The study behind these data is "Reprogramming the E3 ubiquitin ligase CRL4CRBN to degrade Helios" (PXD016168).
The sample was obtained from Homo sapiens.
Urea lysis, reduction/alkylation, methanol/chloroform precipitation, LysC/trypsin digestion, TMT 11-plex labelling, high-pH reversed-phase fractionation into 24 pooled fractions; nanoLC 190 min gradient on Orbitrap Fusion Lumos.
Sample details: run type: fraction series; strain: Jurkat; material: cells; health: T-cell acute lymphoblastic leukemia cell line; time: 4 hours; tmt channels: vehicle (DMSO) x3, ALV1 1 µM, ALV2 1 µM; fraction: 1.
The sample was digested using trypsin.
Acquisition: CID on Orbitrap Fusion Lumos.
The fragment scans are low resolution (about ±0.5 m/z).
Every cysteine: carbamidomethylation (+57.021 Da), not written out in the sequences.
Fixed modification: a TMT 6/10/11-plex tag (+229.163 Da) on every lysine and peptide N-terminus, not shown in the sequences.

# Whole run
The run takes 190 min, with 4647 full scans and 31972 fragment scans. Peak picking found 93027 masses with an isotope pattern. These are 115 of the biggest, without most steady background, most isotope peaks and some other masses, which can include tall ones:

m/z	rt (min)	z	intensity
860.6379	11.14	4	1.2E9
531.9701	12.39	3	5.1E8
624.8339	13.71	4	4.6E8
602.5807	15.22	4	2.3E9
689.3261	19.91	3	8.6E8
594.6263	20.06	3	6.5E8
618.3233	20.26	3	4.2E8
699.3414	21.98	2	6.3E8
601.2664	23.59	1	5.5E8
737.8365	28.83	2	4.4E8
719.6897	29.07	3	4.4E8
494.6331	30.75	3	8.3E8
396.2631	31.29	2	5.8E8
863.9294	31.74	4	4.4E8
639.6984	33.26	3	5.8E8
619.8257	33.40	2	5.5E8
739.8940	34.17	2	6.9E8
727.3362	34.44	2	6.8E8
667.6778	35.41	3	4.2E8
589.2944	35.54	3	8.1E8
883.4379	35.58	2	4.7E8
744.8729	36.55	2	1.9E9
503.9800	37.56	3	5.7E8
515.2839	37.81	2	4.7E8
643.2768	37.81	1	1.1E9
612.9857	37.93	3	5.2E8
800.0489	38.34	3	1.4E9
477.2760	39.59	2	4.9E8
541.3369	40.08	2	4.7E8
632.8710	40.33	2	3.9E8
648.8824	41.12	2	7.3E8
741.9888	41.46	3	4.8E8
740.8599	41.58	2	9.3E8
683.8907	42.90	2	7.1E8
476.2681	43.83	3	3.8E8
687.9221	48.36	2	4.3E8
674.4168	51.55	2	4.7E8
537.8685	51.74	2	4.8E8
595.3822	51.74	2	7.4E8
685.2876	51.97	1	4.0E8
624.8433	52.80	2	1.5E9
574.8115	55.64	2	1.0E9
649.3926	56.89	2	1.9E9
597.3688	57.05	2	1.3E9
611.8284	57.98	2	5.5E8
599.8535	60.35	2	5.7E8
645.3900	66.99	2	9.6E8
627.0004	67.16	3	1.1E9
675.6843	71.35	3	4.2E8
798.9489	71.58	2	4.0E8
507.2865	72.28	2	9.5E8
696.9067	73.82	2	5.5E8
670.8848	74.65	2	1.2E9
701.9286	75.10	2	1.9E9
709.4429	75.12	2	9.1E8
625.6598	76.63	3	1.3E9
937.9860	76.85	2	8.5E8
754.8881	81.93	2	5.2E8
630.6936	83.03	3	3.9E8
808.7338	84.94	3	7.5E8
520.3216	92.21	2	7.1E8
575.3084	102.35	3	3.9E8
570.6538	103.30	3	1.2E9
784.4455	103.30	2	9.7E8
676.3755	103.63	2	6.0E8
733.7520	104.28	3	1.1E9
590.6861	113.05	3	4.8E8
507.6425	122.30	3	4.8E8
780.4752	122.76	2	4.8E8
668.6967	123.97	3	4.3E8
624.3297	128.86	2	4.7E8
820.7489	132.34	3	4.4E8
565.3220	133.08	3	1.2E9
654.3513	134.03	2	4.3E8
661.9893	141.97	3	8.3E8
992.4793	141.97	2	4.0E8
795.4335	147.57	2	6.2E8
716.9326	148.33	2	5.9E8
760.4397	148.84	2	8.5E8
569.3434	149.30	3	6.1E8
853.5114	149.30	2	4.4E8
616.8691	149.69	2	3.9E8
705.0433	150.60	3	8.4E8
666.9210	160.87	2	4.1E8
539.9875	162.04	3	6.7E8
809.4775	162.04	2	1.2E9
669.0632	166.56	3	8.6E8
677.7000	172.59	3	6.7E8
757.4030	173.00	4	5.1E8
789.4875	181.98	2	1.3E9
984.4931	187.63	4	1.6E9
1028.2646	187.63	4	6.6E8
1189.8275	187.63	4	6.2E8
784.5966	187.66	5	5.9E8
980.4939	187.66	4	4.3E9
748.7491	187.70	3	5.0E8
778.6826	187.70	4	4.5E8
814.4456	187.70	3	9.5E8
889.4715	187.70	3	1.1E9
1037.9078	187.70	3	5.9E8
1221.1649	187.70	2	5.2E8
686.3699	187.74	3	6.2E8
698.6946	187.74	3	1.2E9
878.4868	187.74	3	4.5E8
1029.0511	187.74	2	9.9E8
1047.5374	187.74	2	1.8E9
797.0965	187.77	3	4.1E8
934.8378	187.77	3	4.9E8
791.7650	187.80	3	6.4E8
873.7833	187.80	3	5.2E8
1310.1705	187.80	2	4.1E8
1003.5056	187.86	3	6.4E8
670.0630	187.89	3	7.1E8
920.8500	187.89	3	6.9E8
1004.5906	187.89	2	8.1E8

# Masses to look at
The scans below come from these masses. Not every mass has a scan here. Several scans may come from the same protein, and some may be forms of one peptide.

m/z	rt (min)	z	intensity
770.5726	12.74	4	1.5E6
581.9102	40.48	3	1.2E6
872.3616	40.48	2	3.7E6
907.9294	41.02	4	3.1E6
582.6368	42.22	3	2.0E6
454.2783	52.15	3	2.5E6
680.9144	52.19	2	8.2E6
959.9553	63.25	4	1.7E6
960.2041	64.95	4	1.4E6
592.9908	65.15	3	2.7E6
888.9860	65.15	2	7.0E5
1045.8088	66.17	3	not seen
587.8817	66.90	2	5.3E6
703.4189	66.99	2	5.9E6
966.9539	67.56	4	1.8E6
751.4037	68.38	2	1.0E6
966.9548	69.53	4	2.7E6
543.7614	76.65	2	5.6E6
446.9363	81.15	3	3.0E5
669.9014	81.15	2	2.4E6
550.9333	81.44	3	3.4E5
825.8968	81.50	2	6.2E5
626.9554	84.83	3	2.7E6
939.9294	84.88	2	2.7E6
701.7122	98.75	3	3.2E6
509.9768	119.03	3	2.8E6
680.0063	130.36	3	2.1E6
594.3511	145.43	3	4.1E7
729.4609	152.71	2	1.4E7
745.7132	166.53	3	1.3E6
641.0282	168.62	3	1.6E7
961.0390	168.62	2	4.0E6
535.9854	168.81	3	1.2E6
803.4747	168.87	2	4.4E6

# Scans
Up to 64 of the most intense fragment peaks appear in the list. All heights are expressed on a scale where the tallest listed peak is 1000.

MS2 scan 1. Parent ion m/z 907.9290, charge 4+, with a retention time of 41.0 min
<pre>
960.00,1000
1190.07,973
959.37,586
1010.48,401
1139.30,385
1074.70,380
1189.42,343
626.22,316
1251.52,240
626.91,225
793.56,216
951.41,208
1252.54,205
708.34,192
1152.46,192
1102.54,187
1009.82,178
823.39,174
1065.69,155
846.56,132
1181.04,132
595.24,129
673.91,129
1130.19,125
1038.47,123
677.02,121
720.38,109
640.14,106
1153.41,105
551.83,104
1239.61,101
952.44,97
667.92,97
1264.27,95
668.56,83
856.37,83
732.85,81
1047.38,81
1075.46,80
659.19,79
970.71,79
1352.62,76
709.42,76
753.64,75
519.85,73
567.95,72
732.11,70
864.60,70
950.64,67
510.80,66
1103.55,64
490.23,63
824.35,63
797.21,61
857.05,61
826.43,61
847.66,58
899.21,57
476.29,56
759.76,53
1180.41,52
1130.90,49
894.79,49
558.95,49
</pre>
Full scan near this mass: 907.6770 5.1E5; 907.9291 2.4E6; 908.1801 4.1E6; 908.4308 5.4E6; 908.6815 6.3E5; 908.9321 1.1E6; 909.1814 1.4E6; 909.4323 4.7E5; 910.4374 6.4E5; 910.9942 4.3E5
Labelled peaks:
m/z 490.23: y(2) +NK
m/z 720.38: y(4) +TE
m/z 1102.54: y(8)
m/z 551.83: y(8) 2+
m/z 1239.61: y(9) +H
m/z 846.56: y(13) 2+
m/z 959.37: y(15) 2+ +PE
m/z 640.14: y(15) 3+
m/z 1010.48: y(16) 2+ +T
m/z 673.91: y(16) 3+
m/z 1074.70: y(17) 2+ +E
m/z 1139.30: y(18) 2+ +E
m/z 1189.42: y(19) 2+ +T
m/z 793.56: y(19) 3+
m/z 595.24: b(3) +YSD
m/z 708.34: b(4) +L
m/z 823.39: b(5) +D
m/z 951.41: b(6) +Q
m/z 1038.47: b(7) +S
m/z 1152.46: b(8) +N
m/z 1251.52: b(9) +V
m/z 626.22: b(9) 2+
m/z 1352.62: b(10) +T
m/z 856.37: b(13) 2+ +EET
m/z 1264.27: b(20) 2+
m/z 1047.38: b(26) 3+
m/z 1065.69: y(17)-H2O 2+
m/z 1130.19: y(18)-H2O 2+
m/z 709.42: b(4) isotope
m/z 824.35: b(5) isotope
m/z 952.44: b(6) isotope
m/z 1103.55: y(8) isotope
m/z 1153.41: b(8) isotope
m/z 1252.54: b(9) isotope
Sequences that fit:
* YSDLDQSNVTEETPEGEEHHPVADTENK | 99%
From: SERPINE1 mRNA-binding protein 1 (SERBP1, Q8NC51)

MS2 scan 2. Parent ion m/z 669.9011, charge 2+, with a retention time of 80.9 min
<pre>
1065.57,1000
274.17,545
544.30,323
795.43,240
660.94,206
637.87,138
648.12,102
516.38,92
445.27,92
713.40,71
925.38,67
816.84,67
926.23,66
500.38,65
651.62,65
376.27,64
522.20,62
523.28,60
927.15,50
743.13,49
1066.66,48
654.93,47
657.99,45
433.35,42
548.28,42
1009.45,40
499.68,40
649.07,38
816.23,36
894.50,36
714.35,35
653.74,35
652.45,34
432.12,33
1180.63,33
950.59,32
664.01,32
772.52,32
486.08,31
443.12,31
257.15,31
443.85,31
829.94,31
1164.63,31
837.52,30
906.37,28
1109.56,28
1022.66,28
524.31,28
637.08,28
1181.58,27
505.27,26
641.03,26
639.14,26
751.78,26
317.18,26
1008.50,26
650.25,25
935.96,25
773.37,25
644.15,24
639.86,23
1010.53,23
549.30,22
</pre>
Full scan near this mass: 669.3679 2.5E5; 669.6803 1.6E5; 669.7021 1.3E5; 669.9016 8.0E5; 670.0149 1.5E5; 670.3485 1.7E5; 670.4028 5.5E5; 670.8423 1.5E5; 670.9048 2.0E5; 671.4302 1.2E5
Labelled peaks:
m/z 274.17: y(2) +VR
m/z 795.43: y(7)
m/z 894.50: y(8) +V
m/z 1022.66: y(9) +Q
m/z 317.18: b(1) +S
m/z 445.27: b(2) +Q
m/z 544.30: b(3) +V
m/z 837.52: b(6) +PPV
m/z 950.59: b(7) +L
m/z 1065.57: b(8) +D
m/z 1164.63: b(9) +V
m/z 257.15: y(2)-NH3
m/z 516.38: a(3)
m/z 660.94: precursor-H2O 2+
m/z 1066.66: b(8) isotope
Sequences that fit:
* SQVPPVLDVR | 99%
From: Codanin-1 (CDAN1, Q8IWY9)

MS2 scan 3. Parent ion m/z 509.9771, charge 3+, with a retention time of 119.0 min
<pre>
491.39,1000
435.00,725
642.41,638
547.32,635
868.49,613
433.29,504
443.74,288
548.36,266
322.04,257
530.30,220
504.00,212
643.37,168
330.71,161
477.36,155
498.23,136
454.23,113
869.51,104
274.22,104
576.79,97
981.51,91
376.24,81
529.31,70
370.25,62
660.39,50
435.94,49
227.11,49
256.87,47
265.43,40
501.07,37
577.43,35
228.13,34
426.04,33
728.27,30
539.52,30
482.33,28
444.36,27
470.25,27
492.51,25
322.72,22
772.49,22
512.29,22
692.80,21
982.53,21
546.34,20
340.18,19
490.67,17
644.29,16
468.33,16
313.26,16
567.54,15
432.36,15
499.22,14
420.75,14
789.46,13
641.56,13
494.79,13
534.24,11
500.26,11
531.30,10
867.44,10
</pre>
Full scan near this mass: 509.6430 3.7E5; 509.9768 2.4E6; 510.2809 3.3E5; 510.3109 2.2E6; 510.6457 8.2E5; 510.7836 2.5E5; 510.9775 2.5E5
Labelled peaks:
m/z 376.24: y(1) +K
m/z 433.29: y(2) +G
m/z 547.32: y(3) +N
m/z 274.22: y(3) 2+
m/z 660.39: y(4) +I
m/z 330.71: y(4) 2+
m/z 789.46: y(5) +E
m/z 443.74: y(6) 2+ +P
m/z 642.41: b(4)
m/z 370.25: b(5) 2+ +P
m/z 868.49: b(6) +E
m/z 435.00: b(6) 2+
m/z 981.51: b(7) +I
m/z 491.39: b(7) 2+
m/z 576.79: b(9) 2+ +NG
m/z 530.30: y(3)-NH3
m/z 482.33: b(7)-H2O 2+
m/z 504.00: precursor-H2O 3+
m/z 531.30: y(3)-NH3 isotope
m/z 869.51: b(6) isotope
Sequences that fit:
* LGELPEINGK | 99%
From: Alpha-globin transcription factor CP2 (TFCP2, Q12800)

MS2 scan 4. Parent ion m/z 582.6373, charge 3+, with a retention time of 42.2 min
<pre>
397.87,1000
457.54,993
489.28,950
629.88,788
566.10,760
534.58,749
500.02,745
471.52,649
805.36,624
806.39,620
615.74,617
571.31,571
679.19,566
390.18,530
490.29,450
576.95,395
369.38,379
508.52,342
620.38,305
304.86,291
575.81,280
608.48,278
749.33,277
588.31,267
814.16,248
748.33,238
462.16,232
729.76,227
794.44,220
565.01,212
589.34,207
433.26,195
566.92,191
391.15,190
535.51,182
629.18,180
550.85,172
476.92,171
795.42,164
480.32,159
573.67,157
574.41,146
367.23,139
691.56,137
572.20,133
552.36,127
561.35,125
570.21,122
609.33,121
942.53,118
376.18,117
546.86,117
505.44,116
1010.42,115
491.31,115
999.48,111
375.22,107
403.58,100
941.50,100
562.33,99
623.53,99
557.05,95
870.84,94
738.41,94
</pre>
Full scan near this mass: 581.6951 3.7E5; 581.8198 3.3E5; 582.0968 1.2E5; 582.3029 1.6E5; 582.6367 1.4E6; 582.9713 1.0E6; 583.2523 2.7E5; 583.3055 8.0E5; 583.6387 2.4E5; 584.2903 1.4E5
Labelled peaks:
m/z 390.18: y(3) +TNR
m/z 489.28: y(4) +V
m/z 588.31: y(5) +V
m/z 748.33: y(6) +C
m/z 805.36: y(7) +G
m/z 476.92: y(8) 2+ +F
m/z 505.44: y(9) 2+ +G
m/z 367.23: b(1) +H
m/z 480.32: b(2) +L
m/z 608.48: b(3) +Q
m/z 304.86: b(3) 2+
m/z 369.38: b(4) 2+ +E
m/z 794.44: b(5) +G
m/z 397.87: b(5) 2+
m/z 941.50: b(6) +F
m/z 471.52: b(6) 2+
m/z 500.02: b(7) 2+ +G
m/z 679.19: b(10) 2+ +CVV
m/z 576.95: precursor-H2O 3+
m/z 391.15: y(3) isotope
m/z 609.33: b(3) isotope
Sequences that fit:
* HLQEGFGCVVTNR | 99%
From: SERPINE1 mRNA-binding protein 1 (SERBP1, Q8NC51)

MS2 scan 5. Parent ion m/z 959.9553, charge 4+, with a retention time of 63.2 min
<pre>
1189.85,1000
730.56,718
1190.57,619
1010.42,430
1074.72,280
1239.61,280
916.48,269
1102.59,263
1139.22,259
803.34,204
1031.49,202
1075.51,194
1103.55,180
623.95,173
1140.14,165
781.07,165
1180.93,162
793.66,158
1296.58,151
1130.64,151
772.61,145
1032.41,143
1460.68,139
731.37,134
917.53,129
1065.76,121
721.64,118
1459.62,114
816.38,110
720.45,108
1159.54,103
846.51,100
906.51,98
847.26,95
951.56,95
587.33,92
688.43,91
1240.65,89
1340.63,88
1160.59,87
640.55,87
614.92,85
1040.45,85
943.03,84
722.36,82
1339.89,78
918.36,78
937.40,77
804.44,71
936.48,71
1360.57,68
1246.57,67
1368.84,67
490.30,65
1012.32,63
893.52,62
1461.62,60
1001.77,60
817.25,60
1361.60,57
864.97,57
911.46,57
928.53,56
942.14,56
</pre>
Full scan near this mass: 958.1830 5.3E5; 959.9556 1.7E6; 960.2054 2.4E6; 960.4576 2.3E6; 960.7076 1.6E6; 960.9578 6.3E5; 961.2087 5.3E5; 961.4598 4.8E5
Labelled peaks:
m/z 490.30: y(2) +NK
m/z 720.45: y(4) +TE
m/z 906.51: y(6) +AD
m/z 1102.59: y(8) +PV
m/z 1239.61: y(9) +H
m/z 846.51: y(13) 2+
m/z 1010.42: y(16) 2+ +TPE
m/z 1074.72: y(17) 2+ +E
m/z 1139.22: y(18) 2+ +E
m/z 1189.85: y(19) 2+ +T
m/z 793.66: y(19) 3+
m/z 1296.58: y(21) 2+ +NV
m/z 1339.89: y(22) 2+ +S
m/z 893.52: y(22) 3+
m/z 1012.32: y(25) 3+ +LDQ
m/z 587.33: b(3) +DEL
m/z 688.43: b(4) +T
m/z 803.34: b(5) +D
m/z 916.48: b(6) +L
m/z 1031.49: b(7) +D
m/z 1159.54: b(8) +Q
m/z 1246.57: b(9) +S
m/z 623.95: b(9) 2+
m/z 1360.57: b(10) +N
m/z 1459.62: b(11) +V
m/z 730.56: b(11) 2+
m/z 951.56: b(15)-H2O 2+
m/z 804.44: b(5) isotope
m/z 917.53: b(6) isotope
m/z 1032.41: b(7) isotope
m/z 1103.55: y(8) isotope
m/z 1160.59: b(8) isotope
m/z 1240.65: y(9) isotope
m/z 1361.60: b(10) isotope
Sequences that fit:
* DELTDLDQSNVTEETPEGEEHHPVADTENK | 99%
From: a variant or close relative of SERPINE1 mRNA-binding protein 1 (SERBP1, Q8NC51)

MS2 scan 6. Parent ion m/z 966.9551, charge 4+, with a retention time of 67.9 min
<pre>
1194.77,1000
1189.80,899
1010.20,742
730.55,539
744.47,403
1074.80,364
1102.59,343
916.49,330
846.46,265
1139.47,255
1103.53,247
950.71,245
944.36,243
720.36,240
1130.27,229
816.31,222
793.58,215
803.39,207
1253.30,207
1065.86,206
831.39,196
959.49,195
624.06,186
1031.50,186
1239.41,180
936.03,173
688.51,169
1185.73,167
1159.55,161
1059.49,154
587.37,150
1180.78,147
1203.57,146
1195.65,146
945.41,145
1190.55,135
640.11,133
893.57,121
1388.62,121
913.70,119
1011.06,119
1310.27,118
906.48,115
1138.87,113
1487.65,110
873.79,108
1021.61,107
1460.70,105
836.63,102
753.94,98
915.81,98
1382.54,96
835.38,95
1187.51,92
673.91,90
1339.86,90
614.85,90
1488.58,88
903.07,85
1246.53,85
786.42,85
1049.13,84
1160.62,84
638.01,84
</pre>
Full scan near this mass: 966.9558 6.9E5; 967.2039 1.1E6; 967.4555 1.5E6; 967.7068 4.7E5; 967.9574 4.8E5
Labelled peaks: -
Sequences that fit: unknown

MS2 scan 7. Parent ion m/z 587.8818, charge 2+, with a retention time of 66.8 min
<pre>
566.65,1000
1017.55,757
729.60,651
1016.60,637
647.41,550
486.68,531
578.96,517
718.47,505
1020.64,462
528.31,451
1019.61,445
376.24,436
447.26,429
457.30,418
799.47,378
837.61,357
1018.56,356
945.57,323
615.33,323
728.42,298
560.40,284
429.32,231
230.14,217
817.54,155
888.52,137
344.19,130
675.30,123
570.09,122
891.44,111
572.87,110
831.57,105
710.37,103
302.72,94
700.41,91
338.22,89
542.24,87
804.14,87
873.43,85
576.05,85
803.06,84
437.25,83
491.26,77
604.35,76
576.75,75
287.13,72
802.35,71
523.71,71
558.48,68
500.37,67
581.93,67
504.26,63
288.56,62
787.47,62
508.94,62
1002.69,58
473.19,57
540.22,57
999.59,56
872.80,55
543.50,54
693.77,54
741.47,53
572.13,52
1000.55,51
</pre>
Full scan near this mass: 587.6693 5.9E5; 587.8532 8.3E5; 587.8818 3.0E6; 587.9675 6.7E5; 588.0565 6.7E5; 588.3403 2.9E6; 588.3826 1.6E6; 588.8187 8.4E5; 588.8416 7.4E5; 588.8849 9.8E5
Labelled peaks:
m/z 376.24: y(1) +K
m/z 447.26: y(2) +A
m/z 560.40: y(3) +L
m/z 647.41: y(4) +S
m/z 718.47: y(5) +A
m/z 831.57: y(6) +L
m/z 888.52: y(7) +G
m/z 287.13: b(1) +G
m/z 344.19: b(2) +G
m/z 457.30: b(3) +L
m/z 528.31: b(4) +A
m/z 615.33: b(5) +S
m/z 728.42: b(6) +L
m/z 799.47: b(7) +A
m/z 710.37: b(6)-H2O
m/z 500.37: a(4)
m/z 429.32: a(3) or y(2)-H2O
m/z 700.41: y(5)-H2O or a(6)
m/z 578.96: precursor-H2O 2+
Sequences that fit:
* GGLASLAK | 99%
From: Transcription factor IIIB 90 kDa subunit (BRF1, Q92994)

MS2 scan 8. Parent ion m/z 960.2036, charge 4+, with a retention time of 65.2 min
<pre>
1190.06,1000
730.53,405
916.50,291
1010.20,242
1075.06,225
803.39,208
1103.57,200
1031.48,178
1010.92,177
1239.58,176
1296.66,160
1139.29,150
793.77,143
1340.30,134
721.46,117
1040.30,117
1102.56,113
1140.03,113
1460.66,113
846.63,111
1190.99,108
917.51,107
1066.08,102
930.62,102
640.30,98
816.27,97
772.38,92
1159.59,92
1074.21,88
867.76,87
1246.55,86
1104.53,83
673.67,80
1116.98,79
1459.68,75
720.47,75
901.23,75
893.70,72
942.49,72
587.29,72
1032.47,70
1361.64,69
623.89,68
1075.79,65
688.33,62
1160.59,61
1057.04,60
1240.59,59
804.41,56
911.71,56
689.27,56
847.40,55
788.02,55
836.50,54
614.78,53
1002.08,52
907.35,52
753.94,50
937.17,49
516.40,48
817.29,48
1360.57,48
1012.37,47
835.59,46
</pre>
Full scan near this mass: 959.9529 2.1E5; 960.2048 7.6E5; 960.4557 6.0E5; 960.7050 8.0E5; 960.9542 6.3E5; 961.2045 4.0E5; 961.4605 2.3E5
Compared with scan 5, the neutral mass is about 0.99 Da heavier. Recurring here: scan 5's b(9), b(11), b(11) 2+, y(17) 2+, y(19) 2+, y(19) 3+, y(21) 2+ and y(22) 2+.
Labelled peaks:
m/z 721.46: y(4)
m/z 836.50: y(5) +D
m/z 907.35: y(6) +A
m/z 1103.57: y(8) +PV
m/z 640.30: y(15) 3+
m/z 1010.92: y(16) 2+ +T
m/z 1075.06: y(17) 2+ +E
m/z 1190.06: y(19) 2+ +TE
m/z 793.77: y(19) 3+
m/z 1239.58: y(20) 2+ +V
m/z 1296.66: y(21) 2+ +N
m/z 1340.30: y(22) 2+ +S
m/z 587.29: b(3) +DEL
m/z 688.33: b(4) +T
m/z 803.39: b(5) +D
m/z 916.50: b(6) +L
m/z 1031.48: b(7) +D
m/z 1159.59: b(8) +Q
m/z 1246.55: b(9) +S
m/z 1459.68: b(11) +NV
m/z 730.53: b(11) 2+
m/z 1066.08: y(17)-H2O 2+
m/z 804.41: b(5) isotope
m/z 917.51: b(6) isotope
m/z 1032.47: b(7) isotope
m/z 1104.53: y(8) isotope
m/z 1160.59: b(8) isotope
Sequences that fit:
* DELTDLDQSNVTEETPEGEEHHPVADTEN(+0.98)K | 80%
From: a variant or close relative of SERPINE1 mRNA-binding protein 1 (SERBP1, Q8NC51), if the peptide is right

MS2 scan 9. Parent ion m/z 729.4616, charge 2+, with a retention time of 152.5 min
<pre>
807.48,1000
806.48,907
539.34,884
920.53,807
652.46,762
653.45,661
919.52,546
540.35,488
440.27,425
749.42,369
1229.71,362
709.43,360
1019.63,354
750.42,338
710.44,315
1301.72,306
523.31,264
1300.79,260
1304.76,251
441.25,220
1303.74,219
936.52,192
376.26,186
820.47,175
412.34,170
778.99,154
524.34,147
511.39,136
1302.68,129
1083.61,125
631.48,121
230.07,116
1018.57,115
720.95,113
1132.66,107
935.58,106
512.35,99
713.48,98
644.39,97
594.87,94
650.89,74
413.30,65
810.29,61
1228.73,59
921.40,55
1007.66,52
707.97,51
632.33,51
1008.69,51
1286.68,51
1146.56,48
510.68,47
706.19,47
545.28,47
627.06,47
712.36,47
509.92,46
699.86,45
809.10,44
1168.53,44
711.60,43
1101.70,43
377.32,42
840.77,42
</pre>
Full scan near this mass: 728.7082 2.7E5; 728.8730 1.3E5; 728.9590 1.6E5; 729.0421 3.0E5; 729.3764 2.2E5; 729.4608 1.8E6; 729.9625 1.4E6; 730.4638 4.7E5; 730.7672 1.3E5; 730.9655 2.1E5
Labelled peaks:
m/z 376.26: y(1) +K
m/z 523.31: y(2) +F
m/z 749.42: y(4) +PE
m/z 806.48: y(5) +G
m/z 919.52: y(6) +L
m/z 1018.57: y(7) +V
m/z 509.92: y(7) 2+
m/z 440.27: b(2) +PL
m/z 539.34: b(3) +V
m/z 709.43: b(5) +LG
m/z 935.58: b(7) +PE
m/z 412.34: a(2)
m/z 511.39: a(3)
m/z 652.46: b(4) or y(3)
m/z 377.32: y(1) isotope
Sequences that fit:
* PLVLGPEFK | 99%
From: N-acetylgalactosaminyltransferase 7 (GALNT7, Q86SF2)

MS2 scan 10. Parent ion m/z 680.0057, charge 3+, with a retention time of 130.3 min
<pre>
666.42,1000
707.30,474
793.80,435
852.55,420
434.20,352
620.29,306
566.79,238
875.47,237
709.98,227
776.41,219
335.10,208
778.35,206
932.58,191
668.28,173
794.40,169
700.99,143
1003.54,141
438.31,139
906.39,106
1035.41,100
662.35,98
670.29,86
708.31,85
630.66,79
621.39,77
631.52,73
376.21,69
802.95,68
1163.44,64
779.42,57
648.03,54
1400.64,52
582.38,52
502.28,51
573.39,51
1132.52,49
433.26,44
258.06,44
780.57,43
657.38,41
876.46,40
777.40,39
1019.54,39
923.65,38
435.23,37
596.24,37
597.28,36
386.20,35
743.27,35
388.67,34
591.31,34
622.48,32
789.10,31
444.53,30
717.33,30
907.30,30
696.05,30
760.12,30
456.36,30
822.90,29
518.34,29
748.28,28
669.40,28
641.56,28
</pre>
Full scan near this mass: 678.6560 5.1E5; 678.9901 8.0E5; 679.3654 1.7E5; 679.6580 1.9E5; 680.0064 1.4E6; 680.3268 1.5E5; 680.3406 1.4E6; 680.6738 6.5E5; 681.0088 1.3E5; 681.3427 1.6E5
Labelled peaks:
m/z 335.10: y(2) +CR
m/z 434.20: y(3) +V
m/z 620.29: y(4) +W
m/z 707.30: y(5) +S
m/z 778.35: y(6) +A
m/z 906.39: y(7) +Q
m/z 1035.41: y(8) +E
m/z 518.34: y(8) 2+
m/z 1163.44: y(9) +Q
m/z 582.38: y(9) 2+
m/z 591.31: b(3) +VDF
m/z 662.35: b(4) +A
m/z 776.41: b(5) +N
m/z 875.47: b(6) +V
m/z 438.31: b(6) 2+
m/z 1003.54: b(7) +Q
m/z 502.28: b(7) 2+
m/z 1132.52: b(8) +E
m/z 566.79: b(8) 2+
m/z 666.42: b(10) 2+ +QA
m/z 709.98: b(11) 2+ +S
m/z 802.95: b(12) 2+ +W
m/z 852.55: b(13) 2+ +V
m/z 932.58: b(14) 2+ +C
m/z 657.38: b(10)-H2O 2+
m/z 1400.64: b(11)-H2O
m/z 700.99: b(11)-H2O 2+
m/z 793.80: b(12)-H2O 2+
m/z 435.23: y(3) isotope
m/z 621.39: y(4) isotope
m/z 708.31: y(5) isotope
m/z 777.40: b(5) isotope
m/z 779.42: y(6) isotope
m/z 876.46: b(6) isotope
m/z 907.30: y(7) isotope
Sequences that fit:
* VDFANVQEQASWVCR | 99%
From: MHC class II regulatory factor RFX1 (RFX1, P22670)

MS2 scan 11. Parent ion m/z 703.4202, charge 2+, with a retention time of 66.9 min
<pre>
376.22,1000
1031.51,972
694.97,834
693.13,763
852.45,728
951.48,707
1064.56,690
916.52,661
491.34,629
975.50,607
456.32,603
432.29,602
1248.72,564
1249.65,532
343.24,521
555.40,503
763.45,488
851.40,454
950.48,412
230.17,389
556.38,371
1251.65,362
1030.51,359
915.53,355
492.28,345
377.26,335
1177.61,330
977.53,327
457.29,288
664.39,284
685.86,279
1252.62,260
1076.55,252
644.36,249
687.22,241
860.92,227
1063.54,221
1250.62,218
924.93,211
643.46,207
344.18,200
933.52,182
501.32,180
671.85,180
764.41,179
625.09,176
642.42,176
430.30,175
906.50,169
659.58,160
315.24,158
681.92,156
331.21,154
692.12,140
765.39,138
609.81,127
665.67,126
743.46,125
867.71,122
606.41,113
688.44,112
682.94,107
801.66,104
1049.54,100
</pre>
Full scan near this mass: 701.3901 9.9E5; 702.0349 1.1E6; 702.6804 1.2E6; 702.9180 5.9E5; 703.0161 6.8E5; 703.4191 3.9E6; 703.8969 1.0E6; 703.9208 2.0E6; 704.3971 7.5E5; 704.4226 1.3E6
Labelled peaks:
m/z 376.22: y(1) +K
m/z 491.34: y(2) +D
m/z 606.41: y(3) +D
m/z 764.41: y(5) +AS
m/z 851.40: y(6) +S
m/z 950.48: y(7) +V
m/z 1063.54: y(8) +I
m/z 343.24: b(1) +L
m/z 456.32: b(2) +I
m/z 555.40: b(3) +V
m/z 642.42: b(4) +S
m/z 915.53: b(7) +ASD
m/z 1030.51: b(8) +D
m/z 315.24: a(1)
m/z 377.26: y(1) isotope
Sequences that fit:
* LIVSASDDK | 50%
* LLVSASDDK | 50%
From: WD repeat-containing protein 5 (WDR5, P61964) (or a close relative)

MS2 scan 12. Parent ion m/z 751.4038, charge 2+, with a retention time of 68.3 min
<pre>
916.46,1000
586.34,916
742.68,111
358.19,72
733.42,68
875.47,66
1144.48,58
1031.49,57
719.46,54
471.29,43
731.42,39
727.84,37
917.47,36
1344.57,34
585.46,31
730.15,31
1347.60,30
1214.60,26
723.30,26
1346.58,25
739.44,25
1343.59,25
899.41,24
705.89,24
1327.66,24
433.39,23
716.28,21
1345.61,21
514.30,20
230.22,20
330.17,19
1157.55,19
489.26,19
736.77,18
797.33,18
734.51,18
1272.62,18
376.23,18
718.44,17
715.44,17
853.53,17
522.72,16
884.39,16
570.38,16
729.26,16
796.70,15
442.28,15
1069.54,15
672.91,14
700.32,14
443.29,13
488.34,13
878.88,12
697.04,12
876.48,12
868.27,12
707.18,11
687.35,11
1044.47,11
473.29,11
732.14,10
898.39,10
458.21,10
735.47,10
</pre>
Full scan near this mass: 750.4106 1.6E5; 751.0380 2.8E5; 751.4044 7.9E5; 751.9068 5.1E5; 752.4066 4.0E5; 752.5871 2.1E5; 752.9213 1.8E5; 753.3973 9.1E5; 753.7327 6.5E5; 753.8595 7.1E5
Labelled peaks:
m/z 916.46: y(8)
m/z 1031.49: y(9) +D
m/z 1144.48: y(10) +L
m/z 358.19: b(1) +Q
m/z 471.29: b(2) +L
m/z 586.34: b(3) +D
m/z 1214.60: b(9)
m/z 1327.66: b(10) +I
m/z 899.41: y(8)-NH3
m/z 742.68: precursor-H2O 2+
m/z 917.47: y(8) isotope
Sequences that fit:
* QLDPSNCLGIR | 99%
From: Kelch-like protein 17 (KLHL17, Q6TDP4) (or a close relative)

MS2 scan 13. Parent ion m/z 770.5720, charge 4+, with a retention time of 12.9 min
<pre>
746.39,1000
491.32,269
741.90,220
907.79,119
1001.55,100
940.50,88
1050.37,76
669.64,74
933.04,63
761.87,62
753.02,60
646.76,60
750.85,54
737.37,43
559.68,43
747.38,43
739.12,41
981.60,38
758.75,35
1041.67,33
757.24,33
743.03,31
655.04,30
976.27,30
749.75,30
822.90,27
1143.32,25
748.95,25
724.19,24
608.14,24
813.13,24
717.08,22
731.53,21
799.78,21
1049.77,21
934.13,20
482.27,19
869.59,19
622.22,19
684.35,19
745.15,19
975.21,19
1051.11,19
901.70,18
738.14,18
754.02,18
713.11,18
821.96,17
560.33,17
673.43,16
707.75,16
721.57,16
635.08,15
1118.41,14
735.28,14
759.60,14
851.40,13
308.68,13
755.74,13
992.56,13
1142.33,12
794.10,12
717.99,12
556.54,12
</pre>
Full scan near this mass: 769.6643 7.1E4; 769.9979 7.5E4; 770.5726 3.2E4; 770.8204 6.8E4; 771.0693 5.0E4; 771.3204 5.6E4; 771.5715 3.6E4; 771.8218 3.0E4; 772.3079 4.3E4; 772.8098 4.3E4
Labelled peaks: -
Sequences that fit: unassigned

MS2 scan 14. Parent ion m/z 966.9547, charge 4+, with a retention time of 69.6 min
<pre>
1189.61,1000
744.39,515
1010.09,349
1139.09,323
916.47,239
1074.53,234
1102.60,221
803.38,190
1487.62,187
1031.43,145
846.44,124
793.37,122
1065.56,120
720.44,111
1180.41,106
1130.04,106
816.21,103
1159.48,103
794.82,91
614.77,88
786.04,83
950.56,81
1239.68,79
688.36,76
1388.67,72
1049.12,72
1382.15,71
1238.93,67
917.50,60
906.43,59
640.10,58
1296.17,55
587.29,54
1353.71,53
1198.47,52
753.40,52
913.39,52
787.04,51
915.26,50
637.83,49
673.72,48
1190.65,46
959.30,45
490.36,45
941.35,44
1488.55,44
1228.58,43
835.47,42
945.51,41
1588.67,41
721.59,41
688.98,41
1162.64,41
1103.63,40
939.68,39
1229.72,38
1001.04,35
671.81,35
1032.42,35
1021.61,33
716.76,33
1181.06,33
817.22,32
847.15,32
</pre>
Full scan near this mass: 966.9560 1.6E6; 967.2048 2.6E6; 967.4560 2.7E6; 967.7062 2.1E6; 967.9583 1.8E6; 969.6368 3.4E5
Relative to scan 5, the neutral mass is about 28.00 Da heavier. The peaks in common include that scan's y(9), y(13) 2+, y(16) 2+, y(17) 2+, y(18) 2+, y(19) 2+, y(19) 3+ and y(21) 2+. Moved by the same mass, divided by the ion's charge: scan 5's b(10) to 1388.67, b(11) to 1487.62, b(11) 2+ to 744.39, y(22) 2+ to 1353.71.
Labelled peaks:
m/z 490.36: y(2) +NK
m/z 720.44: y(4) +TE
m/z 835.47: y(5) +D
m/z 906.43: y(6) +A
m/z 1102.60: y(8) +PV
m/z 1239.68: y(9) +H
m/z 688.98: y(10) 2+ +H
m/z 753.40: y(11) 2+ +E
m/z 846.44: y(13) 2+ +GE
m/z 1010.09: y(16) 2+ +TPE
m/z 1074.53: y(17) 2+ +E
m/z 1139.09: y(18) 2+ +E
m/z 1189.61: y(19) 2+ +T
m/z 793.37: y(19) 3+
m/z 1296.17: y(21) 2+ +NV
m/z 1353.71: y(22) 2+ +S(+27.99)
m/z 587.29: b(3) +DEL
m/z 688.36: b(4) +T
m/z 803.38: b(5) +D
m/z 916.47: b(6) +L
m/z 1031.43: b(7) +D
m/z 1159.48: b(8) +Q
m/z 1388.67: b(10) +S(+27.99)N
m/z 1487.62: b(11) +V
m/z 744.39: b(11) 2+
m/z 1588.67: b(12) +T
m/z 794.82: b(12) 2+
m/z 1382.15: b(22) 2+
m/z 950.56: y(15)-H2O 2+
m/z 1065.56: y(17)-H2O 2+
m/z 1130.04: y(18)-H2O 2+
m/z 1180.41: b(19) 2+ or y(19)-H2O 2+
m/z 721.59: y(4) isotope
m/z 917.50: b(6) isotope
m/z 1032.42: b(7) isotope
m/z 1103.63: y(8) isotope
m/z 1488.55: b(11) isotope
Sequences that fit:
* DELTDLDQS(+27.99)NVTEETPEGEEHHPVADTENK | 90%
From: a variant or close relative of SERPINE1 mRNA-binding protein 1 (SERBP1, Q8NC51)

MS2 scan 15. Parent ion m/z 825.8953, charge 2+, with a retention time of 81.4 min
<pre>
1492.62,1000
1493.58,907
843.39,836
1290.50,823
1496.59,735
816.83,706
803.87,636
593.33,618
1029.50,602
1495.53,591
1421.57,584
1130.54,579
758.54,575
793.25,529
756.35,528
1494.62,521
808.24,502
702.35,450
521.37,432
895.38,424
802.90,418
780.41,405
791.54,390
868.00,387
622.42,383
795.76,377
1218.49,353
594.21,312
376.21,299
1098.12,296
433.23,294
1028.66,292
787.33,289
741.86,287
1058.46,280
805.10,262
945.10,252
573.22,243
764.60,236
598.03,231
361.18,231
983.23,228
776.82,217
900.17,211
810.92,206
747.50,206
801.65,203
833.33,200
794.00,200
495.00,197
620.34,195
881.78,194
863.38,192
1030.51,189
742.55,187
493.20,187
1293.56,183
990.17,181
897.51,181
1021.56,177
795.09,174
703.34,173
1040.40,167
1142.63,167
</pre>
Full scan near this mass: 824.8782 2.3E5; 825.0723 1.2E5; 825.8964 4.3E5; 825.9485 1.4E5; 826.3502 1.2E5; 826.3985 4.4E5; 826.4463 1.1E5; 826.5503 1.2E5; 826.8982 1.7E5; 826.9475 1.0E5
Labelled peaks:
m/z 376.21: y(1) +K
m/z 433.23: y(2) +G
m/z 593.33: y(3) +C
m/z 756.35: y(4) +Y
m/z 843.39: y(5) +S
m/z 1029.50: y(6) +W
m/z 1130.54: y(7) +T
m/z 1290.50: y(8) +C
m/z 361.18: b(1) +M
m/z 521.37: b(2) +C
m/z 808.24: b(4) +TW
m/z 895.38: b(5) +S
m/z 1058.46: b(6) +Y
m/z 1218.49: b(7) +C
m/z 1040.40: b(6)-H2O
m/z 493.20: a(2)
m/z 816.83: precursor-H2O 2+
m/z 1030.51: y(6) isotope
Sequences that fit:
* MCTWSYCGK | 99%
From: Transcription factor Sp1 (SP1, P08047)

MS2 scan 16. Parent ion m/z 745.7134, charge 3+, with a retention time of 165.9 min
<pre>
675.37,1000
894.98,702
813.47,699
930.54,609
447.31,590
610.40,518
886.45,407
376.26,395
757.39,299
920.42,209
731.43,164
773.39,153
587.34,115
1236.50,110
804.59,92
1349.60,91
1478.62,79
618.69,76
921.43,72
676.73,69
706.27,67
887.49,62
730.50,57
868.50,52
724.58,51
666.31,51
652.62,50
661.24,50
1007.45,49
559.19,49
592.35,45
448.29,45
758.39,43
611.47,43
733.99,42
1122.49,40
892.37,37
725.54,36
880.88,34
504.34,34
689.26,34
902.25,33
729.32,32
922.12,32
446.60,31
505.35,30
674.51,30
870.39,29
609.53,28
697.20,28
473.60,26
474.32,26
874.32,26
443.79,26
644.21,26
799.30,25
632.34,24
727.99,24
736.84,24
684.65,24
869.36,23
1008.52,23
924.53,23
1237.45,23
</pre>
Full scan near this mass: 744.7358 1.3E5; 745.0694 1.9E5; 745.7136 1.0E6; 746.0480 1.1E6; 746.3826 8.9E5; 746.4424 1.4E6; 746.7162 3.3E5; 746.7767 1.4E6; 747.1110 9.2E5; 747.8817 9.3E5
Labelled peaks:
m/z 376.26: y(1) +K
m/z 447.31: y(2) +A
m/z 610.40: y(3) +Y
m/z 757.39: y(4) +F
m/z 886.45: y(5) +E
m/z 443.79: y(5) 2+
m/z 474.32: b(2) +DE
m/z 587.34: b(3) +I
m/z 773.39: b(5) +GE
m/z 920.42: b(6) +F
m/z 1007.45: b(7) +S
m/z 504.34: b(7) 2+
m/z 1122.49: b(8) +D
m/z 1236.50: b(9) +N
m/z 1349.60: b(10) +I
m/z 675.37: b(10) 2+
m/z 1478.62: b(11) +E
m/z 813.47: b(12) 2+ +F
m/z 894.98: b(13) 2+ +Y
m/z 930.54: b(14) 2+ +A
m/z 592.35: y(3)-H2O
m/z 868.50: y(5)-H2O
m/z 666.31: b(10)-H2O 2+
m/z 804.59: b(12)-H2O 2+
m/z 448.29: y(2) isotope
m/z 611.47: y(3) isotope
m/z 758.39: y(4) isotope
m/z 869.36: y(5)-H2O isotope
m/z 887.49: y(5) isotope
m/z 1008.52: b(7) isotope
m/z 1237.45: b(9) isotope
Sequences that fit:
* DEIGEFSDNIEFYAK | 99%
From: Nuclear pore complex protein Nup107 (NUP107, P57740)

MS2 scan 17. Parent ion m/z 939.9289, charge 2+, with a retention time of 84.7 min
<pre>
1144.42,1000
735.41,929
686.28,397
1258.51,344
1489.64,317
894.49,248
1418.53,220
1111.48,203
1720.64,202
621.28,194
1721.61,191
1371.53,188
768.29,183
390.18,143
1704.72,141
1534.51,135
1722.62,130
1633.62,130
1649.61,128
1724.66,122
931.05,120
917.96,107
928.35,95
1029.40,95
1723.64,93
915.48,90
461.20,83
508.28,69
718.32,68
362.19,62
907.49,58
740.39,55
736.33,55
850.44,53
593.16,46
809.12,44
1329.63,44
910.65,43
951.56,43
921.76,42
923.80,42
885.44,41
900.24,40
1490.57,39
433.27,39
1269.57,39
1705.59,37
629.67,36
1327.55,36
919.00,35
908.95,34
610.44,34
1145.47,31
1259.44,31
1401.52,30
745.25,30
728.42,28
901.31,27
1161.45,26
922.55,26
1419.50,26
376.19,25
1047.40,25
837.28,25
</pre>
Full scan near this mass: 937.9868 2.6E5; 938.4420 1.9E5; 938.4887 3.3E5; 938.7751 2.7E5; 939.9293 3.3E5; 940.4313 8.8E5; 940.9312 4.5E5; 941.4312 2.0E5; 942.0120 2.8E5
Labelled peaks:
m/z 508.28: y(4)
m/z 735.41: y(6) +NL
m/z 850.44: y(7) +D
m/z 951.56: y(8) +T
m/z 1111.48: y(9) +C
m/z 1418.53: y(11) +CF
m/z 1489.64: y(12) +A
m/z 745.25: y(12) 2+
m/z 390.18: b(1) +C
m/z 461.20: b(2) +A
m/z 768.29: b(4) +CF
m/z 928.35: b(5) +C
m/z 1029.40: b(6) +T
m/z 1144.42: b(7) +D
m/z 1371.53: b(9) +NL
m/z 1534.51: b(10) +Y
m/z 1633.62: b(11) +V
m/z 1704.72: b(12) +A
m/z 718.32: y(6)-NH3
m/z 1401.52: y(11)-NH3
m/z 362.19: a(1)
m/z 433.27: a(2)
m/z 593.16: a(3)
m/z 740.39: a(4)
m/z 621.28: b(3) or y(5)
m/z 1258.51: y(10) or b(8)
m/z 931.05: precursor-H2O 2+
m/z 736.33: y(6) isotope
m/z 1145.47: b(7) isotope
m/z 1419.50: y(11) isotope
m/z 1490.57: y(12) isotope
m/z 1705.59: b(12) isotope
Sequences that fit:
* CACFCTDNLYVAR | 99%
From: 2-oxoglutarate and iron-dependent oxygenase domain-containing protein 2 (OGFOD2, Q6N063)

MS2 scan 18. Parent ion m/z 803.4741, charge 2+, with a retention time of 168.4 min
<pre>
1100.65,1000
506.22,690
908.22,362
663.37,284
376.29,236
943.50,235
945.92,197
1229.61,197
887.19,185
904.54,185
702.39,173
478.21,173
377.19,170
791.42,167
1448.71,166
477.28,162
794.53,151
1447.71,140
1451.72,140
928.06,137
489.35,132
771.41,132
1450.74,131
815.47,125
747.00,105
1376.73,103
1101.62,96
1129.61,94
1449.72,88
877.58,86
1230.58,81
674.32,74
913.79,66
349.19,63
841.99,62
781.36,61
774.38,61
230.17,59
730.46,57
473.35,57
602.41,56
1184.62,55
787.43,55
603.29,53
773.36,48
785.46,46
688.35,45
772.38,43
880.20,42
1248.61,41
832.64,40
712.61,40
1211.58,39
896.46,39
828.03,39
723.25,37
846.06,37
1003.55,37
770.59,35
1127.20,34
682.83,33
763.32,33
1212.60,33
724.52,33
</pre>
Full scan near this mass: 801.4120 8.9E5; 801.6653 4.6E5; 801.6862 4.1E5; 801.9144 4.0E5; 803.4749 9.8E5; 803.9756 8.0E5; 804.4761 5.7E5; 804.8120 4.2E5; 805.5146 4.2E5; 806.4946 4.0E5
Labelled peaks:
m/z 376.29: y(1) +K
m/z 477.28: y(2) +T
m/z 663.37: y(3) +W
m/z 791.42: y(4) +Q
m/z 904.54: y(5) +L
m/z 1003.55: y(6) +V
m/z 1100.65: y(7) +P
m/z 1229.61: y(8) +E
m/z 377.19: b(1) +F
m/z 506.22: b(2) +E
m/z 603.29: b(3) +P
m/z 702.39: b(4) +V
m/z 815.47: b(5) +L
m/z 943.50: b(6) +Q
m/z 1129.61: b(7) +W
m/z 773.36: y(4)-H2O
m/z 774.38: y(4)-NH3
m/z 1211.58: y(8)-H2O
m/z 349.19: a(1)
m/z 478.21: a(2)
m/z 674.32: a(4)
m/z 787.43: a(5)
m/z 794.53: precursor-H2O 2+
m/z 1101.62: y(7) isotope
Sequences that fit:
* FEPVLQWTK | 99%
From: MHC class II regulatory factor RFX1 (RFX1, P22670)

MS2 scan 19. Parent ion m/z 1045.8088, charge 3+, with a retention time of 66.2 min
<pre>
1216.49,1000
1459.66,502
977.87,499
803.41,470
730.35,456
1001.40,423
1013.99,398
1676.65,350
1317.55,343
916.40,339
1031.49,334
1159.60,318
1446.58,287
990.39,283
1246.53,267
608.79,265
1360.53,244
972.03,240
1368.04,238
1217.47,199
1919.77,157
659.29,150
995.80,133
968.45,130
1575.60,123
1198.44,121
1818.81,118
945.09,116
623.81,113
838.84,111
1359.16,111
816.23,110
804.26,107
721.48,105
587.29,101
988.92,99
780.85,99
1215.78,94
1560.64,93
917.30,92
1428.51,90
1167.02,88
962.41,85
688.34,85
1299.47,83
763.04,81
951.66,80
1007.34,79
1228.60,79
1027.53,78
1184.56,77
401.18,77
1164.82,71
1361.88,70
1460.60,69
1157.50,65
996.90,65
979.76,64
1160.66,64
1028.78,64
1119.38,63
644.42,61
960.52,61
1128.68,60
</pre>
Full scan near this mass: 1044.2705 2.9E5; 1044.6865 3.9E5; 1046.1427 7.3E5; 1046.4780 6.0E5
Compared with scan 5, this peptide measures about 701.39 Da lighter. Shared peaks include scan 5's b(6), b(7), b(8), b(9), b(9) 2+, b(10), b(11) and b(11) 2+. Shifted by that mass, divided by the ion's charge: scan 5's y(8) to 401.18 (y(4) here), y(16) 2+ to 659.29 (y(12) 2+ here), y(19) 2+ to 838.84 (y(15) 2+ here), y(22) 2+ to 988.92 (y(18) 2+ here).
Labelled peaks:
m/z 401.18: y(4)
m/z 990.39: y(9)
m/z 1119.38: y(10) +E
m/z 1216.49: y(11) +P
m/z 608.79: y(11) 2+
m/z 1317.55: y(12) +T
m/z 659.29: y(12) 2+
m/z 1446.58: y(13) +E
m/z 1575.60: y(14) +E
m/z 1676.65: y(15) +T
m/z 838.84: y(15) 2+
m/z 988.92: y(18) 2+ +SNV
m/z 587.29: b(3) +DEL
m/z 688.34: b(4) +T
m/z 803.41: b(5) +D
m/z 916.40: b(6) +L
m/z 1031.49: b(7) +D
m/z 1159.60: b(8) +Q
m/z 1246.53: b(9) +S
m/z 623.81: b(9) 2+
m/z 1360.53: b(10) +N
m/z 1459.66: b(11) +V
m/z 730.35: b(11) 2+
m/z 1560.64: b(12) +T
m/z 780.85: b(12) 2+
m/z 1818.81: b(14) +EE
m/z 1919.77: b(15) +T
m/z 960.52: b(15) 2+
m/z 1368.04: b(22) 2+
m/z 977.87: b(24) 3+ +PV
m/z 1001.40: b(25) 3+ +A
m/z 1198.44: y(11)-H2O
m/z 979.76: y(18)-H2O 2+
m/z 1228.60: b(9)-H2O
m/z 951.66: b(15)-H2O 2+
m/z 1157.50: b(19)-H2O 2+
m/z 1359.16: b(22)-H2O 2+
m/z 945.09: b(23) 3+ or y(17) 2+
m/z 1167.02: y(21) 2+ or b(19) 2+
m/z 1299.47: b(21) 2+ or y(12)-H2O
m/z 917.30: b(6) isotope
m/z 1160.66: b(8) isotope
m/z 1217.47: y(11) isotope
m/z 1460.60: b(11) isotope
Sequences that fit:
* DELTDLDQSNVTEETPEGEEHHPVAD | 99%
From: a variant or close relative of SERPINE1 mRNA-binding protein 1 (SERBP1, Q8NC51)

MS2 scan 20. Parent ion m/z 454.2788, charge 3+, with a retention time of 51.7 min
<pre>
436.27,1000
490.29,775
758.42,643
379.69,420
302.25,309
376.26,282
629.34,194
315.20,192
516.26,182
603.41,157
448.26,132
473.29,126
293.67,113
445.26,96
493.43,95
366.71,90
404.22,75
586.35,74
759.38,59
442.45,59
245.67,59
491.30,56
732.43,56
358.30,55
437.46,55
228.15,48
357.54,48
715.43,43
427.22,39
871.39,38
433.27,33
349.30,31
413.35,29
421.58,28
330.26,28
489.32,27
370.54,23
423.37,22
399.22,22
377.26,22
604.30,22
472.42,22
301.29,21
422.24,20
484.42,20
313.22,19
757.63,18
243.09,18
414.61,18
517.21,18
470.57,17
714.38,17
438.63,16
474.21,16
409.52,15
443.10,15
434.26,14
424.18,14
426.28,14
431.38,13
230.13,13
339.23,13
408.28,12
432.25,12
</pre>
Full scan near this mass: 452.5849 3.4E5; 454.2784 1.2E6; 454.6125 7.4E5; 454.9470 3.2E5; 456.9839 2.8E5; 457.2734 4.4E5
Labelled peaks:
m/z 376.26: y(1) +K
m/z 490.29: y(2) +N
m/z 245.67: y(2) 2+
m/z 603.41: y(3) +L
m/z 302.25: y(3) 2+
m/z 732.43: y(4) +E
m/z 366.71: y(4) 2+
m/z 423.37: y(5) 2+ +L
m/z 445.26: b(2) +SQ
m/z 516.26: b(3) +A
m/z 629.34: b(4) +L
m/z 315.20: b(4) 2+
m/z 758.42: b(5) +E
m/z 379.69: b(5) 2+
m/z 436.27: b(6) 2+ +L
m/z 493.43: b(7) 2+ +N
m/z 473.29: y(2)-NH3
m/z 586.35: y(3)-NH3
m/z 715.43: y(4)-NH3
m/z 448.26: precursor-H2O 3+
m/z 377.26: y(1) isotope
m/z 474.21: y(2)-NH3 isotope
m/z 491.30: y(2) isotope
m/z 517.21: b(3) isotope
m/z 604.30: y(3) isotope
m/z 759.38: b(5) isotope
Sequences that fit:
* SQALELNK | 99%
From: E3 ubiquitin-protein ligase BRE1B (RNF40, O75150)

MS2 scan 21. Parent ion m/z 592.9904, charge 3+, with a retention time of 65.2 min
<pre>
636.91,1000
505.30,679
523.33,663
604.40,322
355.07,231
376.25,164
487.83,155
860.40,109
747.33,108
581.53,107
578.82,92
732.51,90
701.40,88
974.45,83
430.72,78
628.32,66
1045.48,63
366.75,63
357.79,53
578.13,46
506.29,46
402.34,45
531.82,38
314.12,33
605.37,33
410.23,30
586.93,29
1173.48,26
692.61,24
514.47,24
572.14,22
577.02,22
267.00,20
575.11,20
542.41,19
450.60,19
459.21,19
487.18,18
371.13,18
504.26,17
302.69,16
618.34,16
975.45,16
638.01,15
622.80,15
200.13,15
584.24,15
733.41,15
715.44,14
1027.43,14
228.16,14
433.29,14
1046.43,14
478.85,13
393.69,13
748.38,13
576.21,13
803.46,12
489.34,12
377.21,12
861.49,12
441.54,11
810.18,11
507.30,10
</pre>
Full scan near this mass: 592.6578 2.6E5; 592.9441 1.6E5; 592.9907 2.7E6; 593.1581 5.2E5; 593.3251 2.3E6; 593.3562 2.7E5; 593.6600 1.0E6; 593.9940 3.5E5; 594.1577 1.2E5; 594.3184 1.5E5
Labelled peaks:
m/z 376.25: y(1) +K
m/z 505.30: y(2) +E
m/z 604.40: y(3) +V
m/z 732.51: y(4) +Q
m/z 366.75: y(4) 2+
m/z 803.46: y(5) +A
m/z 402.34: y(5) 2+
m/z 747.33: b(4)
m/z 860.40: b(5) +L
m/z 430.72: b(5) 2+
m/z 974.45: b(6) +N
m/z 487.83: b(6) 2+
m/z 1045.48: b(7) +A
m/z 523.33: b(7) 2+
m/z 1173.48: b(8) +Q
m/z 636.91: b(9) 2+ +V
m/z 701.40: b(10) 2+ +E
m/z 514.47: b(7)-H2O 2+
m/z 586.93: precursor-H2O 3+
m/z 377.21: y(1) isotope
m/z 506.29: y(2) isotope
m/z 605.37: y(3) isotope
m/z 733.41: y(4) isotope
m/z 748.38: b(4) isotope
m/z 861.49: b(5) isotope
m/z 975.45: b(6) isotope
m/z 1046.43: b(7) isotope
Sequences that fit:
* MQEELNAQVEK | 99%
From: Selenoprotein S (SELENOS, Q9BQE4)

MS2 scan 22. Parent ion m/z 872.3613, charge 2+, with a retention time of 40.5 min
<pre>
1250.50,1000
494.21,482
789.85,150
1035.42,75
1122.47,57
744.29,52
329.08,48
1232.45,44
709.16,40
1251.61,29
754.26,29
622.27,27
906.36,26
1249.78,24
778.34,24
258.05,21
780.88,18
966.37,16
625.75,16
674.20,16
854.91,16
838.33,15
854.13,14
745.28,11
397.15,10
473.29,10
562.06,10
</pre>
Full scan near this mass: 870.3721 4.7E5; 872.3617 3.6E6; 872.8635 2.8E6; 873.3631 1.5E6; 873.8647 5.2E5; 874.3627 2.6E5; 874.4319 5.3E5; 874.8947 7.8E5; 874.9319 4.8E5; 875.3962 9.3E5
Labelled peaks:
m/z 397.15: y(3) +CAF
m/z 494.21: y(4) +P
m/z 622.27: y(5) +Q
m/z 709.16: y(6) +S
m/z 778.34: b(5)
m/z 906.36: b(6) +Q
m/z 1035.42: b(7) +E
m/z 1122.47: b(8) +S
m/z 1250.50: b(9) +Q
m/z 789.85: b(12) 2+ +PCA
m/z 1232.45: b(9)-H2O
m/z 1251.61: b(9) isotope
Sequences that fit:
* DGCSEQESQPCAF | 99%
From: Recombining binding protein suppressor of hairless (RBPJ, Q06330)

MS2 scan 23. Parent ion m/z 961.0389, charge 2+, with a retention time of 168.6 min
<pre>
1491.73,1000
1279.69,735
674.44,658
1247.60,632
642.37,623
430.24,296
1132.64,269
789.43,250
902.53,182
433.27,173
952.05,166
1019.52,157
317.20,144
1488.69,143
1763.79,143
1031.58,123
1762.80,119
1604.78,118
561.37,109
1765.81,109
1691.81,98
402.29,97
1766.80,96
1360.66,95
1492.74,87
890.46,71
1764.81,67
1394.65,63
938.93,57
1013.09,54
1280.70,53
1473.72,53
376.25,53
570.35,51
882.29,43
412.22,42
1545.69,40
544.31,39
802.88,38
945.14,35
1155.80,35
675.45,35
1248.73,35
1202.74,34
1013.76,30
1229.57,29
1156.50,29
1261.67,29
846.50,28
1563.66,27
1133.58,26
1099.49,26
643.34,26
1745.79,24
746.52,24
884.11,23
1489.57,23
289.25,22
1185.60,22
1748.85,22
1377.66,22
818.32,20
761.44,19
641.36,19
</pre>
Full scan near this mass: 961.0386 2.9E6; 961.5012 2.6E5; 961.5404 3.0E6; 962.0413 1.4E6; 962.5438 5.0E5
Labelled peaks:
m/z 376.25: y(1) +K
m/z 433.27: y(2) +G
m/z 561.37: y(3) +Q
m/z 674.44: y(4) +L
m/z 902.53: y(6) +LD
m/z 1031.58: y(7) +E
m/z 1279.69: y(9) +FT
m/z 1394.65: y(10) +D
m/z 1491.73: y(11) +P
m/z 746.52: y(11) 2+
m/z 1604.78: y(12) +L
m/z 802.88: y(12) 2+
m/z 317.20: b(1) +S
m/z 430.24: b(2) +L
m/z 642.37: b(4) +PD
m/z 890.46: b(6) +FT
m/z 1019.52: b(7) +E
m/z 1247.60: b(9) +LD
m/z 1360.66: b(10) +L
m/z 1488.69: b(11) +Q
m/z 1545.69: b(12) +G
m/z 544.31: y(3)-NH3
m/z 1261.67: y(9)-H2O
m/z 1377.66: y(10)-NH3
m/z 1473.72: y(11)-H2O
m/z 412.22: b(2)-H2O
m/z 1229.57: b(9)-H2O
m/z 289.25: a(1)
m/z 402.29: a(2)
m/z 761.44: a(5)
m/z 789.43: b(5) or y(5)
m/z 1132.64: y(8) or b(8)
m/z 952.05: precursor-H2O 2+
m/z 643.34: b(4) isotope
m/z 675.45: y(4) isotope
m/z 1248.73: b(9) isotope
m/z 1280.70: y(9) isotope
m/z 1489.57: b(11) isotope
m/z 1492.74: y(11) isotope
Sequences that fit:
* SLPDFTELDLQGK | 99%
From: MHC class II regulatory factor RFX1 (RFX1, P22670)

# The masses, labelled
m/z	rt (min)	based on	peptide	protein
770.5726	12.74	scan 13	unknown	-
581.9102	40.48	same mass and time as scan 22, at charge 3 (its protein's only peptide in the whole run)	DGCSEQESQPCAF	RBPJ (rests on one peptide)
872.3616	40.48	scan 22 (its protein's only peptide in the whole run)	DGCSEQESQPCAF	RBPJ (rests on one peptide)
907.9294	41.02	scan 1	YSDLDQSNVTEETPEGEEHHPVADTENK	SERBP1
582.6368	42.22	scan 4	HLQEGFGCVVTNR	SERBP1
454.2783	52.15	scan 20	SQALELNK	RNF40
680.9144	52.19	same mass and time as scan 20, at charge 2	SQALELNK	RNF40
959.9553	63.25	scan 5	DELTDLDQSNVTEETPEGEEHHPVADTENK	a variant or close relative of SERBP1
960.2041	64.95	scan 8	DELTDLDQSNVTEETPEGEEHHPVADTEN(+0.98)K (uncertain)	a variant or close relative of SERBP1, if the peptide is right
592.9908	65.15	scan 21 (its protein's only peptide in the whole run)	MQEELNAQVEK	SELENOS (rests on one peptide)
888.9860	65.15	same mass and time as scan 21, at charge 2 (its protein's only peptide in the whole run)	MQEELNAQVEK	SELENOS (rests on one peptide)
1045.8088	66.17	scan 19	DELTDLDQSNVTEETPEGEEHHPVAD	a variant or close relative of SERBP1
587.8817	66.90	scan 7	GGLASLAK	BRF1
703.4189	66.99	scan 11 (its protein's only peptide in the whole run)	LIVSASDDK (I or L uncertain)	WDR5 (or a close relative) (rests on one peptide)
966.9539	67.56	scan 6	unknown	-
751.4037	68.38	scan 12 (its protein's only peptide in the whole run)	QLDPSNCLGIR	KLHL17 (or a close relative) (rests on one peptide)
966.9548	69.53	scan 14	DELTDLDQS(+27.99)NVTEETPEGEEHHPVADTENK	a variant or close relative of SERBP1
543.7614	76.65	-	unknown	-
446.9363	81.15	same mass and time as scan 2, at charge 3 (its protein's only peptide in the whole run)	SQVPPVLDVR	CDAN1 (rests on one peptide)
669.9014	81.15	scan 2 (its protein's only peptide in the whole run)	SQVPPVLDVR	CDAN1 (rests on one peptide)
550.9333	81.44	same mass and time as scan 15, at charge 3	MCTWSYCGK	SP1
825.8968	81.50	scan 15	MCTWSYCGK	SP1
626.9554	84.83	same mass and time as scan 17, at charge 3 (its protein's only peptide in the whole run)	CACFCTDNLYVAR	OGFOD2 (rests on one peptide)
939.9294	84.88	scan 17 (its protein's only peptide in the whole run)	CACFCTDNLYVAR	OGFOD2 (rests on one peptide)
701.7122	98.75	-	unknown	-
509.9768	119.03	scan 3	LGELPEINGK	TFCP2
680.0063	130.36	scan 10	VDFANVQEQASWVCR	RFX1
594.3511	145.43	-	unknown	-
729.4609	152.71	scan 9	PLVLGPEFK	GALNT7
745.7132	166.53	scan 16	DEIGEFSDNIEFYAK	NUP107
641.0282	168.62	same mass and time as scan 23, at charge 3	SLPDFTELDLQGK	RFX1
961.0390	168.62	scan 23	SLPDFTELDLQGK	RFX1
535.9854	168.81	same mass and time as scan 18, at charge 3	FEPVLQWTK	RFX1
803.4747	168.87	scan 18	FEPVLQWTK	RFX1

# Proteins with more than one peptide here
- Scans 1, 4, 5, 14 and 19: 4 peptides of SERPINE1 mRNA-binding protein 1 (SERBP1, Q8NC51) or of its close relatives. Scan 8 may belong here too.
- Scans 10, 18 and 23: 3 peptides of MHC class II regulatory factor RFX1 (RFX1, P22670). These scans cover residues 582-594, 673-681 and 781-795 of its 979 residues.